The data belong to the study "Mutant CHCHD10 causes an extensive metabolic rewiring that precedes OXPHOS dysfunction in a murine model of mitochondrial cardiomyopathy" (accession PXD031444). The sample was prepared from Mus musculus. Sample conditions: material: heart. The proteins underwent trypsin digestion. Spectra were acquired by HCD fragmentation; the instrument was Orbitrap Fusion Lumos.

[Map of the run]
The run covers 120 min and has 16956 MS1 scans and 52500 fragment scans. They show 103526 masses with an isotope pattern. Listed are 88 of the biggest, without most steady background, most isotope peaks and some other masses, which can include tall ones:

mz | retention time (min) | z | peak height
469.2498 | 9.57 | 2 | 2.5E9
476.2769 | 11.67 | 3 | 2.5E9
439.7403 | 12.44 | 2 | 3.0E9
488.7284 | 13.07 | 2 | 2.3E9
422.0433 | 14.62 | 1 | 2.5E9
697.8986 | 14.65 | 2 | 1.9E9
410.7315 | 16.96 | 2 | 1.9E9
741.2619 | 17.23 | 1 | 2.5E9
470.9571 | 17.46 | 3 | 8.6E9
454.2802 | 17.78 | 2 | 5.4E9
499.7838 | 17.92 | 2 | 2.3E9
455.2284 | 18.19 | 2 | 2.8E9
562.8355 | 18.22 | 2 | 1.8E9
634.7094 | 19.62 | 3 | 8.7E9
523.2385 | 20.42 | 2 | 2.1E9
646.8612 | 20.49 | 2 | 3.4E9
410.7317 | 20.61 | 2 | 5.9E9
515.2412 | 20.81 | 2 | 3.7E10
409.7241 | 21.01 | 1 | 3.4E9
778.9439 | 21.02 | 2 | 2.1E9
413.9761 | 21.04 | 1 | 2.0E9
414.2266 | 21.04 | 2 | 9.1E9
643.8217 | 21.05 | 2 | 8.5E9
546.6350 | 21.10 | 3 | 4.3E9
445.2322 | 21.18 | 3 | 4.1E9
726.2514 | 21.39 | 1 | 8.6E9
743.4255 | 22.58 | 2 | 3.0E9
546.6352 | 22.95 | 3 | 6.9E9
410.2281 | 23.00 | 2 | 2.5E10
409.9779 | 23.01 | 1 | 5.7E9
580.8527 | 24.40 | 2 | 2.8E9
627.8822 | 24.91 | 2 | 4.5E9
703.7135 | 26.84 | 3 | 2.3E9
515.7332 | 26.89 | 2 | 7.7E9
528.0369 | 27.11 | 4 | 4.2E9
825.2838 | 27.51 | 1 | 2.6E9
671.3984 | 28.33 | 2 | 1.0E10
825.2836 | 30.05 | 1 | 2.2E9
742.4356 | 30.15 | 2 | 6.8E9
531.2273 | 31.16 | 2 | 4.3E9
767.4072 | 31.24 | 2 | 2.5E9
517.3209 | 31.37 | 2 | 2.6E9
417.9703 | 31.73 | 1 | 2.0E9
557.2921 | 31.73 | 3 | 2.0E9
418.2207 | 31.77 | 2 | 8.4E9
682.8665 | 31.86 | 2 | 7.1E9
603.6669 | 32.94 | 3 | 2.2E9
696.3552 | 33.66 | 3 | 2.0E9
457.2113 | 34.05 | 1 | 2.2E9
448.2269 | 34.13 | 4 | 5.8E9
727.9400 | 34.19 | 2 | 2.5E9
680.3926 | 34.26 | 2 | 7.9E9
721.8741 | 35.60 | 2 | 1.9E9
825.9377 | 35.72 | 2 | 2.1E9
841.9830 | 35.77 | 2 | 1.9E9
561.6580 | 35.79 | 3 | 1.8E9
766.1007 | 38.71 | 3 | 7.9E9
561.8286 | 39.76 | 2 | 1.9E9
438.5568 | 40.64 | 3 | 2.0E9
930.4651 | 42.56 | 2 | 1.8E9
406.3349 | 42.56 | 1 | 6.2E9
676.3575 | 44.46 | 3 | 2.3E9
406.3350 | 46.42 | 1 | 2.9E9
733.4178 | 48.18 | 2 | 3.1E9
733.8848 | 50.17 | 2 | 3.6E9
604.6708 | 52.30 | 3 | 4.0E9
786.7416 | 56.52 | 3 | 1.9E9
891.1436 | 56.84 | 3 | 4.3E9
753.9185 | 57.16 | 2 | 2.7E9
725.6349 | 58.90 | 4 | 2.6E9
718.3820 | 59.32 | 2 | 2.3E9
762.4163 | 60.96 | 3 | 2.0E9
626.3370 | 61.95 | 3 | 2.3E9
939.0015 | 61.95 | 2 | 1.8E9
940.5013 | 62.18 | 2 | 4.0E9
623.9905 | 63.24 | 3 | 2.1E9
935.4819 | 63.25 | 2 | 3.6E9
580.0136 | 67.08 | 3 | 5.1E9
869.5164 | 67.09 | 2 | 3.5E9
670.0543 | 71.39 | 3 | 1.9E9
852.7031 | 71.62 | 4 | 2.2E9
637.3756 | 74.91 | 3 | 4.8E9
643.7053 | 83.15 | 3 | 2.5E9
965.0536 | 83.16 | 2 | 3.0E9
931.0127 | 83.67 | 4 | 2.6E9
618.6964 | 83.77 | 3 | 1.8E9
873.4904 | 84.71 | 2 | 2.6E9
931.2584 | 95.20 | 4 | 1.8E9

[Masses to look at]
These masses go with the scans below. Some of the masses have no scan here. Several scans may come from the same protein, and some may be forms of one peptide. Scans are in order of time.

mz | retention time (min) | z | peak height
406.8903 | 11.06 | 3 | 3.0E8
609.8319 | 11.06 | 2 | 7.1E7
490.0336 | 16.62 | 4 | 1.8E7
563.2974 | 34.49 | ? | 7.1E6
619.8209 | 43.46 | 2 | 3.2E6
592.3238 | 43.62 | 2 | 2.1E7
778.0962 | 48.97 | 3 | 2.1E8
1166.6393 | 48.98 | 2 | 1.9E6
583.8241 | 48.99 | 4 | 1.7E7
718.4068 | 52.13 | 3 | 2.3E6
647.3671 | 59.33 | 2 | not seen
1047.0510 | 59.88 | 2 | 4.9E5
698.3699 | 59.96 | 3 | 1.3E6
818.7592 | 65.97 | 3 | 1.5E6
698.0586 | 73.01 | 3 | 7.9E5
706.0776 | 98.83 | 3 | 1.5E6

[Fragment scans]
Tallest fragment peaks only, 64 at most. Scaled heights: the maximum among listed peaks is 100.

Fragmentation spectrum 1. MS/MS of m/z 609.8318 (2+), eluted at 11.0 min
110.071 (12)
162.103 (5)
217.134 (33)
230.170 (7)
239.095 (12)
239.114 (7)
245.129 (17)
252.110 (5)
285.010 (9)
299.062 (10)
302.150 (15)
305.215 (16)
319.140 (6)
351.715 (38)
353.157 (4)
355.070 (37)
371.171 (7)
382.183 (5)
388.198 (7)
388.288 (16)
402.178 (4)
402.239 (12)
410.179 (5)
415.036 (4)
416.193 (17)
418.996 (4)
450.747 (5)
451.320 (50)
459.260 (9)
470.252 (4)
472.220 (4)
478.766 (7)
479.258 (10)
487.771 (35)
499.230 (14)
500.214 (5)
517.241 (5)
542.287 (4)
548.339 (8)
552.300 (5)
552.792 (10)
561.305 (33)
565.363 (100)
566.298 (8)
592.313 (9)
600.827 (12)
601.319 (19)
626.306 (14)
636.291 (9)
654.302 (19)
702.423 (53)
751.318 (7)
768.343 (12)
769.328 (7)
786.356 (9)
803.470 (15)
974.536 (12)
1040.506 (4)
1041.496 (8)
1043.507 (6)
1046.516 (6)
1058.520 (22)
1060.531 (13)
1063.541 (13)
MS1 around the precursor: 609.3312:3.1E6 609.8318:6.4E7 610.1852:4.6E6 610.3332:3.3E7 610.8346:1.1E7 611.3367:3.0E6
Top candidate: PFGNTHNK(+304.21) [high]
From: Creatine kinase M-type (Ckm, P07310)
Fragment annotation: [(110.071, "immonium H"), (217.134, "a2"), (239.114, "int. TH"), (245.129, "b2"), (252.110, "int. HN"), (302.150, "b3"), (305.215, "tag ion"), (319.140, "b6-NH3++"), (353.157, "int. NTH"), (388.198, "a4"), (402.239, "y4++"), (410.179, "int. GNTH"), (416.193, "b4"), (450.747, "y5-NH3++"), (451.320, "y1"), (459.260, "y5++"), (478.766, "y6-H2O++"), (479.258, "y6-NH3++"), (487.771, "y6++"), (499.230, "b5-H2O"), (500.214, "b5-NH3"), (517.241, "b5"), (548.339, "y2-NH3"), (552.300, "y7-H2O++"), (552.792, "y7-NH3++"), (561.305, "y7++"), (565.363, "y2"), (600.827, "parent-H2O++"), (601.319, "parent-NH3++"), (626.306, "a6"), (636.291, "b6-H2O"), (654.302, "b6"), (702.423, "y3"), (751.318, "b7-NH3"), (768.343, "b7"), (803.470, "y4"), (974.536, "y6")]

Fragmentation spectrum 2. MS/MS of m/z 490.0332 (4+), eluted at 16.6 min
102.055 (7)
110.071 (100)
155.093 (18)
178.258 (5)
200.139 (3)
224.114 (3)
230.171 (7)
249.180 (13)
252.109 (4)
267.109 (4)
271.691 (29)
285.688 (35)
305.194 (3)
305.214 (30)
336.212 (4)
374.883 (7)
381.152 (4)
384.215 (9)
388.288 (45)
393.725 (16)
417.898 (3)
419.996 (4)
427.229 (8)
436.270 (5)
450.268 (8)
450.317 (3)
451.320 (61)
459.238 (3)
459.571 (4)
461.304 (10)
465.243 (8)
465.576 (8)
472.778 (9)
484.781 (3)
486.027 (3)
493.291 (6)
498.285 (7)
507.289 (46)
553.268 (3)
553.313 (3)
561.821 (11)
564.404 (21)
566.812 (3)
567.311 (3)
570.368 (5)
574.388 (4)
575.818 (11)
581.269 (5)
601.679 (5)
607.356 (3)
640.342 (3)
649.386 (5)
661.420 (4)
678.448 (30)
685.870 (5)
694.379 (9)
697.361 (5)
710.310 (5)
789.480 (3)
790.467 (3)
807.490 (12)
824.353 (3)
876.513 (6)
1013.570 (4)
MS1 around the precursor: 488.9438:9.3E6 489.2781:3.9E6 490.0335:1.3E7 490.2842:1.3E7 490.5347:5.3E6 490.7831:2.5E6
Top candidate: HK(+304.21)TDLNHENLK(+304.21) [high]
From: Creatine kinase M-type (Ckm, P07310)
Fragment annotation: [(102.055, "immonium E"), (110.071, "immonium H"), (224.114, "int. NH-CO"), (252.109, "int. NH"), (267.109, "int. HE"), (285.688, "b2++"), (305.214, "tag ion"), (336.212, "b3++"), (381.152, "int. NHE"), (384.215, "b7+++"), (393.725, "b4++"), (427.229, "b8+++"), (450.268, "b5++"), (451.320, "y1"), (465.243, "b9+++"), (465.576, "b9+++ iso1"), (472.778, "y5++"), (498.285, "b6-H2O++"), (507.289, "b6++"), (564.404, "y2"), (566.812, "b7-H2O++"), (567.311, "b7-NH3++"), (570.368, "b2"), (575.818, "b7++"), (607.356, "y10+++"), (640.342, "b8++"), (649.386, "int. K(+304.21)TD"), (661.420, "y3-NH3"), (678.448, "y3"), (685.870, "y9-NH3++"), (694.379, "y9++"), (697.361, "b9++"), (789.480, "y4-H2O"), (790.467, "y4-NH3"), (807.490, "y4"), (1013.570, "b6")]

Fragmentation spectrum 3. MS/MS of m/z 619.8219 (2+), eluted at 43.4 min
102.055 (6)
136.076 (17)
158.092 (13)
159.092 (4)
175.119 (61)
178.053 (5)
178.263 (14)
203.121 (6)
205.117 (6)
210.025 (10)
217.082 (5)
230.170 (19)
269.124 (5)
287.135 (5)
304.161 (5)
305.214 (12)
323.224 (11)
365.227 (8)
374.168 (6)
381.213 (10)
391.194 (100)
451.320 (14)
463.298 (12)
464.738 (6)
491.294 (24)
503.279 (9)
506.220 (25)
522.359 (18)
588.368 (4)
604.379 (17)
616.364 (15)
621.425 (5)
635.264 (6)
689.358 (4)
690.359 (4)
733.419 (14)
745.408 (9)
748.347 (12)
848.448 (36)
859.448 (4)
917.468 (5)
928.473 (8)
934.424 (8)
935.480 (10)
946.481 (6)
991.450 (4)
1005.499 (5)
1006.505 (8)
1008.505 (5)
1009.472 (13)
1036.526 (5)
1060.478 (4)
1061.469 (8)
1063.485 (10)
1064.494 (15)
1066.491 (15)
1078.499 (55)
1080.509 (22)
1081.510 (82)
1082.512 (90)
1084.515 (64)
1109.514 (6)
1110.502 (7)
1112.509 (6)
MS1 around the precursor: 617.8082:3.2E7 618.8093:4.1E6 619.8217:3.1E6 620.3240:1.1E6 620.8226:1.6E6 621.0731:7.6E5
Top candidate: (+304.21)-WLEDSER [high]
From: Leucine-rich repeat flightless-interacting protein 2 (Lrrfip2, A0A668KLE1)
Fragment annotation: [(102.055, "immonium E"), (158.092, "y1-NH3"), (159.092, "immonium W"), (175.119, "y1"), (287.135, "y2-NH3"), (304.161, "y2"), (305.214, "tag ion"), (374.168, "y3-NH3"), (391.194, "y3"), (463.298, "a1"), (491.294, "b1"), (506.220, "y4"), (604.379, "b2"), (635.264, "y5"), (733.419, "b3"), (748.347, "y6"), (848.448, "b4"), (917.468, "b5-H2O"), (935.480, "b5")]

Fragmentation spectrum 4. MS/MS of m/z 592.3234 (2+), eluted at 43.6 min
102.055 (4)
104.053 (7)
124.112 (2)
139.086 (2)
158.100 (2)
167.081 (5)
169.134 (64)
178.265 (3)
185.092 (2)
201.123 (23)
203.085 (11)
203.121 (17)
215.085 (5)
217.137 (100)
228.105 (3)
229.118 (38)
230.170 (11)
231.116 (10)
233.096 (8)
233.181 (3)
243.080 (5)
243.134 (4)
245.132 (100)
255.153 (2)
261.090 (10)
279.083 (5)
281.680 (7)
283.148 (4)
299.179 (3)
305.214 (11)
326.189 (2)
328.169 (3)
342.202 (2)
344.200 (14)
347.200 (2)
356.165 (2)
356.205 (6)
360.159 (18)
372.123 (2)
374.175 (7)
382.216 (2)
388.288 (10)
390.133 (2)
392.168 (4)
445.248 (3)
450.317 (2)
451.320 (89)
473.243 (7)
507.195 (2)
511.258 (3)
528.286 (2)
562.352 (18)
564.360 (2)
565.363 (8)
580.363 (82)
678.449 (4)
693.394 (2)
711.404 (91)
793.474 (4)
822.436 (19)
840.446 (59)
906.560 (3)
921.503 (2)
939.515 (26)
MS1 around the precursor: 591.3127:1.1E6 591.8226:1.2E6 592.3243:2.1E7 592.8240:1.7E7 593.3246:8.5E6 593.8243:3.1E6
Top candidate: LMVEMEK(+304.21) [high]
From: Creatine kinase M-type (Ckm, P07310)
Fragment annotation: [(102.055, "immonium E"), (104.053, "immonium M"), (201.123, "int. VE-CO"), (203.121, "int. MV-CO"), (217.137, "a2"), (229.118, "int. VE"), (231.116, "int. MV"), (233.096, "int. EM-CO"), (243.080, "int. EM-H2O"), (245.132, "b2"), (261.090, "int. EM"), (305.214, "tag ion"), (326.189, "b3-H2O"), (344.200, "b3"), (360.159, "int. MVE"), (372.123, "int. EME-H2O"), (390.133, "int. EME"), (445.248, "a4"), (451.320, "y1"), (473.243, "b4"), (562.352, "y2-H2O"), (580.363, "y2"), (693.394, "y3-H2O"), (711.404, "y3"), (822.436, "y4-H2O"), (840.446, "y4"), (921.503, "y5-H2O"), (939.515, "y5")]

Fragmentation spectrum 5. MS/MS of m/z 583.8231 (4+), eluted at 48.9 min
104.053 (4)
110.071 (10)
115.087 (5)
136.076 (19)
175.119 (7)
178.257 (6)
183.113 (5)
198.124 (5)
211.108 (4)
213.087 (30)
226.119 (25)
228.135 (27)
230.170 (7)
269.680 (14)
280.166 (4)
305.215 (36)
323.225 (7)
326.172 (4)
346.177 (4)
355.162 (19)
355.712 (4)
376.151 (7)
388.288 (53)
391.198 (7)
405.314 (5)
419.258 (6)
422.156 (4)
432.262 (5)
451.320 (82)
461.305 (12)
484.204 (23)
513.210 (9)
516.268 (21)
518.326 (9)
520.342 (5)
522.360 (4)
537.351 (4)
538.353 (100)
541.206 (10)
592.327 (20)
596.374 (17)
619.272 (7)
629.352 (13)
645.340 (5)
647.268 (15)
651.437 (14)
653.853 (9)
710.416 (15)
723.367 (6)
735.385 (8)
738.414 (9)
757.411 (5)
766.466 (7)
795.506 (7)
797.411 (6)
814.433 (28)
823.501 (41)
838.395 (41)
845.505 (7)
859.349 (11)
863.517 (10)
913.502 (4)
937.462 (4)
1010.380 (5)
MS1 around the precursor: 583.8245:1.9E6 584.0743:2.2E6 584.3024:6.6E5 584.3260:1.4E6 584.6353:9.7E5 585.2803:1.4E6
Top candidate: LNYK(+304.21)PQEEYPDLSK(+304.21) [high]
From: Creatine kinase M-type (Ckm, P07310)
Fragment annotation: [(136.076, "immonium Y"), (211.108, "b2-NH3"), (228.135, "b2"), (269.680, "y2++"), (305.215, "tag ion"), (326.172, "int. PDL"), (355.162, "int. PQE"), (376.151, "int. YPD"), (391.198, "b3"), (422.156, "int. EEY"), (432.262, "y5++"), (451.320, "y1"), (484.204, "int. PQEE"), (520.342, "y2-H2O"), (538.353, "y2"), (645.340, "b8-NH3++"), (647.268, "int. PQEEY"), (651.437, "y3"), (653.853, "b8++"), (710.416, "int. NYK(+304.21)"), (735.385, "b9++"), (766.466, "y4"), (795.506, "a4"), (823.501, "b4"), (845.505, "y5-H2O"), (863.517, "y5")]

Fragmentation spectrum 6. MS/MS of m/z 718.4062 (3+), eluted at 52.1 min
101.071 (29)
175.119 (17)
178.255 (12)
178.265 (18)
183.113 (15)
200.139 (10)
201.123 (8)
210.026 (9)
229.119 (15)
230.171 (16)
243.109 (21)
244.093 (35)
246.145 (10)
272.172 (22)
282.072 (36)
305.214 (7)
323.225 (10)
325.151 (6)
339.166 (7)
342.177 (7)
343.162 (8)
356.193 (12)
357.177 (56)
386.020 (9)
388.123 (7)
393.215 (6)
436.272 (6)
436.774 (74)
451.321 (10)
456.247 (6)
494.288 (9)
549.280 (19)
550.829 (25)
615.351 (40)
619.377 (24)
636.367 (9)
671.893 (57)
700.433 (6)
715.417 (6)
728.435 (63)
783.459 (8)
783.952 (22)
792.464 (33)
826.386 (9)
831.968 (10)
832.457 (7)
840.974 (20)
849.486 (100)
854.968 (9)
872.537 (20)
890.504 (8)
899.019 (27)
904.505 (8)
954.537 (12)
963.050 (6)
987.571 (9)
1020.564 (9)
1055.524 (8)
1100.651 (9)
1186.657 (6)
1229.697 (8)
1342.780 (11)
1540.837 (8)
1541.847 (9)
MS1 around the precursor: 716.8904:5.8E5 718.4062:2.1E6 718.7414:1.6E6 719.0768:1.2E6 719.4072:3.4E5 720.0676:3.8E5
Top candidate: IDQVNQLLELDHQK(+304.21)R [high]
From: COP9 signalosome complex subunit 2 (Cops2, P61202)
Fragment annotation: [(101.071, "immonium Q"), (175.119, "y1"), (201.123, "a2"), (229.119, "b2"), (243.109, "int. NQ"), (244.093, "int. DQ"), (305.214, "tag ion"), (339.166, "b3-H2O"), (342.177, "int. QVN"), (343.162, "int. DQV"), (356.193, "int. NQL"), (357.177, "b3"), (436.774, "y4++"), (456.247, "b4"), (494.288, "y5++"), (550.829, "y6++"), (615.351, "y7++"), (671.893, "y8++"), (728.435, "y9++"), (783.459, "y10-H2O++"), (783.952, "y10-NH3++"), (792.464, "y10++"), (840.974, "y11-NH3++"), (849.486, "y11++"), (872.537, "y4"), (890.504, "y12-NH3++"), (899.019, "y12++"), (954.537, "y13-NH3++"), (963.050, "y13++"), (987.571, "y5"), (1020.564, "y14++"), (1100.651, "y6"), (1229.697, "y7"), (1342.780, "y8")]

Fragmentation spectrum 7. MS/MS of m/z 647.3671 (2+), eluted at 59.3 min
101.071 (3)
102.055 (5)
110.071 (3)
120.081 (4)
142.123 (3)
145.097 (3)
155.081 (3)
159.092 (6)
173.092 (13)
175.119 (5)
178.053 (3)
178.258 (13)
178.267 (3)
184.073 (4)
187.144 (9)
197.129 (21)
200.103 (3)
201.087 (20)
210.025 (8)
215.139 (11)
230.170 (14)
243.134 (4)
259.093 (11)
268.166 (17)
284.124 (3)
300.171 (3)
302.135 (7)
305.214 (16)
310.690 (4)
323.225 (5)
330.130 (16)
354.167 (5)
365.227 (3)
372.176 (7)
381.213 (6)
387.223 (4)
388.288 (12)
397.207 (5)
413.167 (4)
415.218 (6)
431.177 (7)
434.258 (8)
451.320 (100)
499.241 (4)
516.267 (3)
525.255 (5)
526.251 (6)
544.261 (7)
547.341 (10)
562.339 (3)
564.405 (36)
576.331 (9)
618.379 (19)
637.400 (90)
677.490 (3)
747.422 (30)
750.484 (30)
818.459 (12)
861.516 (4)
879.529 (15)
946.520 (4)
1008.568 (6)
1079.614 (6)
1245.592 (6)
Top candidate: LTAEELWK(+304.21) [fairly high]
From: Small ribosomal subunit protein uS5m (Mrps5, Q99N87)
Fragment annotation: [(102.055, "immonium E"), (145.097, "int. TA-CO"), (155.081, "int. TA-H2O"), (159.092, "immonium W"), (173.092, "int. TA"), (187.144, "a2"), (197.129, "b2-H2O"), (201.087, "int. AE"), (215.139, "b2"), (243.134, "int. EL"), (259.093, "int. EE"), (268.166, "b3-H2O"), (284.124, "int. TAE-H2O"), (300.171, "int. LW"), (302.135, "int. TAE"), (305.214, "tag ion"), (330.130, "int. AEE"), (354.167, "int. EEL-H2O"), (372.176, "int. EEL"), (387.223, "a4"), (397.207, "b4-H2O"), (415.218, "b4"), (431.177, "int. TAEE"), (451.320, "y1"), (516.267, "a5"), (526.251, "b5-H2O"), (544.261, "b5"), (637.400, "y2"), (750.484, "y3"), (861.516, "y4-H2O"), (879.529, "y4"), (1008.568, "y5"), (1079.614, "y6")]

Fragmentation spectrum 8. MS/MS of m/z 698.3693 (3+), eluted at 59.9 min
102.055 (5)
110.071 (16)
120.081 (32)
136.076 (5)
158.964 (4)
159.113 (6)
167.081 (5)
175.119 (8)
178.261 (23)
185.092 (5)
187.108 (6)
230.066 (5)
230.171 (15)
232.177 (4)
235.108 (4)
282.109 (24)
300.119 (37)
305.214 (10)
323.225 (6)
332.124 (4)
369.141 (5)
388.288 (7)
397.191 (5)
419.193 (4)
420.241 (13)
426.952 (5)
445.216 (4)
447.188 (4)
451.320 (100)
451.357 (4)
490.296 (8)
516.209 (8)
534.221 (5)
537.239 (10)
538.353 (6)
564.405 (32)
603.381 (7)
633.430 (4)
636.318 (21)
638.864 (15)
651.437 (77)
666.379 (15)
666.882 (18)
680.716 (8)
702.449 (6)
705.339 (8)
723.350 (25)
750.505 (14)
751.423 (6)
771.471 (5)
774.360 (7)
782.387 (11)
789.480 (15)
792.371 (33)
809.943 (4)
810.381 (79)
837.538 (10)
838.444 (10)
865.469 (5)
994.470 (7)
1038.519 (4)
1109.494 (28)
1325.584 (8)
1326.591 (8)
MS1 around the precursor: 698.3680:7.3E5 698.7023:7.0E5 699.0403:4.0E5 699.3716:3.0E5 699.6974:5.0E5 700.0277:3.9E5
Top candidate: (+304.21)-DSESSPSDFSVSLK(+304.21) [high]
From: Cytoplasmic protein NCK2 (Nck2, O55033)
Fragment annotation: [(102.055, "immonium E"), (120.081, "immonium F"), (159.113, "int. SV-CO"), (167.081, "int. SP-H2O"), (185.092, "int. SP"), (187.108, "int. SV"), (235.108, "int. FS"), (282.109, "int. PSD-H2O"), (300.119, "int. PSD"), (305.214, "tag ion"), (420.241, "b1"), (447.188, "int. PSDF"), (451.320, "y1"), (534.221, "int. PSDFS"), (564.405, "y2"), (633.430, "y3-H2O"), (636.318, "b3"), (651.437, "y3"), (705.339, "b4-H2O"), (723.350, "b4"), (750.505, "y4"), (782.387, "a5"), (792.371, "b5-H2O"), (810.381, "b5"), (837.538, "y5"), (994.470, "b7"), (1109.494, "b8"), (1325.584, "b10-H2O"), (1326.591, "b10-H2O iso1")]

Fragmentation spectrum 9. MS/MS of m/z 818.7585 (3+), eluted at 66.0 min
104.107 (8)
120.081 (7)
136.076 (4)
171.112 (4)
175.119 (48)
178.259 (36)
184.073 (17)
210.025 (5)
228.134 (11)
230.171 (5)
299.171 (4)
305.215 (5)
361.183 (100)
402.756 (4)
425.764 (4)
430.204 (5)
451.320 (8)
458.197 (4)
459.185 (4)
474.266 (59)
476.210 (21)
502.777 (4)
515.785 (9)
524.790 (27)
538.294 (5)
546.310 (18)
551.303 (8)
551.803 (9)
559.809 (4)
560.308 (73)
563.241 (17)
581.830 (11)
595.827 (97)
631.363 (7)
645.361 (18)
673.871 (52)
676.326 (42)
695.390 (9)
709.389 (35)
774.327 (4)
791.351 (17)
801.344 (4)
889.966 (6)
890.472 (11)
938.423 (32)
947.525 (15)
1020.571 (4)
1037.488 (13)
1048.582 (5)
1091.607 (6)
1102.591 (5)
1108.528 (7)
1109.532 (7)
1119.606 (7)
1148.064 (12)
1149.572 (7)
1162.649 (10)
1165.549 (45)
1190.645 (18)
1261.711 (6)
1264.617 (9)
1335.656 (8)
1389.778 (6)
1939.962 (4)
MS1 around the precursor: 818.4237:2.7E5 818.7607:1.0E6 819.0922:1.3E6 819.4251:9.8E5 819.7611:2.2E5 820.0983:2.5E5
Top candidate: (+304.21)-RGTGGVDTAAVGAVFDISN(+0.98)ADR [high]
From: Creatine kinase M-type (Ckm, P07310)
Fragment annotation: [(120.081, "immonium F"), (171.112, "int. AV"), (175.119, "y1"), (228.134, "int. AVG"), (299.171, "int. AAVG"), (305.215, "tag ion"), (361.183, "y3"), (458.197, "y4-H2O"), (459.185, "y4-NH3"), (474.266, "b7++"), (476.210, "y4"), (515.785, "b8-H2O++"), (524.790, "b8++"), (551.303, "b9-H2O++"), (551.803, "b9-H2O++ iso1"), (560.308, "b9++"), (563.241, "y5"), (595.827, "b10++"), (645.361, "b11++"), (673.871, "b12++"), (676.326, "y6"), (709.389, "b13++"), (774.327, "y7-NH3"), (791.351, "y7"), (889.966, "b16++"), (890.472, "b16++ iso1"), (938.423, "y8"), (947.525, "b7"), (1037.488, "y9"), (1091.607, "a9"), (1102.591, "b9-NH3"), (1108.528, "y10"), (1109.532, "y10 iso1"), (1119.606, "b9"), (1162.649, "a10"), (1165.549, "y11"), (1190.645, "b10"), (1264.617, "y12"), (1335.656, "y13")]

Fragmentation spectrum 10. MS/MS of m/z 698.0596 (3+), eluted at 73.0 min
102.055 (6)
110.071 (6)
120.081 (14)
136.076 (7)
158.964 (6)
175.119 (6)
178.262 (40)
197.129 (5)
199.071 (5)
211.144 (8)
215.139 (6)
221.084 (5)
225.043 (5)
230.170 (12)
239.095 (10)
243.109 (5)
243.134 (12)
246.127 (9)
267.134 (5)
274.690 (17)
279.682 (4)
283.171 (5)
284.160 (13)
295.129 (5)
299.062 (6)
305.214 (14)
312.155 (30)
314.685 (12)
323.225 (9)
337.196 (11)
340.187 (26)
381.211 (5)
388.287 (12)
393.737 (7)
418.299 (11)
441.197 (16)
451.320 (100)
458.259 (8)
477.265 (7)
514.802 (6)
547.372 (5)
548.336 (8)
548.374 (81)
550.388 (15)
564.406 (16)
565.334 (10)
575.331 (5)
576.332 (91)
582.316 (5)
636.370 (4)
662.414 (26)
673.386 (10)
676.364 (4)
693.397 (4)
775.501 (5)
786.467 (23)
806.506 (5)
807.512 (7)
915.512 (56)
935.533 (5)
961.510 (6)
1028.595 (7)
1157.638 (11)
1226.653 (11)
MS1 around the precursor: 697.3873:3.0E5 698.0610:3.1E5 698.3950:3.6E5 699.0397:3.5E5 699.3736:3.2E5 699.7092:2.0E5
Top candidate: (+304.21)-DGVPLEIEC(+57.02)INPK(+304.21) [high]
From: Copine-2 (Cpne2, P59108)
Fragment annotation: [(102.055, "immonium E"), (197.129, "int. VP"), (211.144, "int. PL"), (215.139, "int. LE-CO"), (243.134, "int. LE"), (274.690, "y2++"), (305.214, "tag ion"), (340.187, "int. PLE"), (451.320, "y1"), (477.265, "b2"), (548.336, "a3"), (548.374, "y2"), (576.332, "b3"), (582.316, "int. PLEIE"), (662.414, "y3"), (673.386, "b4"), (775.501, "y4"), (786.467, "b5"), (915.512, "b6"), (935.533, "y5"), (1028.595, "b7"), (1157.638, "b8")]

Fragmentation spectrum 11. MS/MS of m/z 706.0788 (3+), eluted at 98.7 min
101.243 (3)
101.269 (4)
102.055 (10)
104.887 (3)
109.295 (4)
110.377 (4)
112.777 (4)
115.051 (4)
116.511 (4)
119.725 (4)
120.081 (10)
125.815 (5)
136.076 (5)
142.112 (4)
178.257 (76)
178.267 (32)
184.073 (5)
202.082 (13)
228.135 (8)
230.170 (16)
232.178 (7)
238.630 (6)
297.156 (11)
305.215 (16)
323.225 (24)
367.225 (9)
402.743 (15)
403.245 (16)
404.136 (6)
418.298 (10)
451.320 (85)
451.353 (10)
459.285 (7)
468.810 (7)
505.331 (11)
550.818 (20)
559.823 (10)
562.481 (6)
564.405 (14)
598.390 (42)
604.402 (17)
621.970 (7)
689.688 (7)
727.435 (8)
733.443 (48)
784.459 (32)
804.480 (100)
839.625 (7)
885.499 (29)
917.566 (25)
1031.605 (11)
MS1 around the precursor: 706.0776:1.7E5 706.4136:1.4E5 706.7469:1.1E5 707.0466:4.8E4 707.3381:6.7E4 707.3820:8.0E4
Top candidate: (+304.21)-LSVEALNSLTGEFK(+304.21) [high]
From: Creatine kinase M-type (Ckm, P07310)
Fragment annotation: [(102.055, "immonium E"), (120.081, "immonium F"), (184.073, "int. NS-H2O"), (202.082, "int. NS"), (228.135, "int. LN"), (305.215, "tag ion"), (418.298, "b1"), (451.320, "y1"), (505.331, "b2"), (598.390, "y2"), (604.402, "b3"), (727.435, "y3"), (733.443, "b4"), (784.459, "y4"), (804.480, "b5"), (885.499, "y5"), (917.566, "b6"), (1031.605, "b7")]

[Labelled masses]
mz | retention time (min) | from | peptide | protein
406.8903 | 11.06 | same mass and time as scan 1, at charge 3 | PFGNTHNK(+304.21) | Ckm
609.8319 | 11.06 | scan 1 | PFGNTHNK(+304.21) | Ckm
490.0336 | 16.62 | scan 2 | HK(+304.21)TDLNHENLK(+304.21) | Ckm
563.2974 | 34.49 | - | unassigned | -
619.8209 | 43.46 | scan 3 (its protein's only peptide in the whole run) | (+304.21)-WLEDSER | Lrrfip2 (rests on one peptide)
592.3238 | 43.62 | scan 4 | LMVEMEK(+304.21) | Ckm
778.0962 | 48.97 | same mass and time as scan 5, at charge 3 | LNYK(+304.21)PQEEYPDLSK(+304.21) | Ckm
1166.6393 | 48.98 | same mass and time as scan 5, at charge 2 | LNYK(+304.21)PQEEYPDLSK(+304.21) | Ckm
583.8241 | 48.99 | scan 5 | LNYK(+304.21)PQEEYPDLSK(+304.21) | Ckm
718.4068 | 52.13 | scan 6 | IDQVNQLLELDHQK(+304.21)R | Cops2
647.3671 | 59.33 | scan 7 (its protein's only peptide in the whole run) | LTAEELWK(+304.21) | Mrps5 (rests on one peptide)
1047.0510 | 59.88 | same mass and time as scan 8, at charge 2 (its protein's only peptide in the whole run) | (+304.21)-DSESSPSDFSVSLK(+304.21) | Nck2 (rests on one peptide)
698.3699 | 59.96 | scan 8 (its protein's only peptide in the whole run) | (+304.21)-DSESSPSDFSVSLK(+304.21) | Nck2 (rests on one peptide)
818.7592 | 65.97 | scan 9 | (+304.21)-RGTGGVDTAAVGAVFDISN(+0.98)ADR | Ckm
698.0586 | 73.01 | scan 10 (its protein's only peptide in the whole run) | (+304.21)-DGVPLEIEC(+57.02)INPK(+304.21) | Cpne2 (rests on one peptide)
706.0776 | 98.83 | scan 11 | (+304.21)-LSVEALNSLTGEFK(+304.21) | Ckm

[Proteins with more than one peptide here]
- Scans 1, 2, 4, 5, 9 and 11: 6 peptides of Creatine kinase M-type (Ckm, P07310). These scans cover residues 2-9, 12-25, 106-116, 157-170, 320-341 and 359-365 of its 381 residues.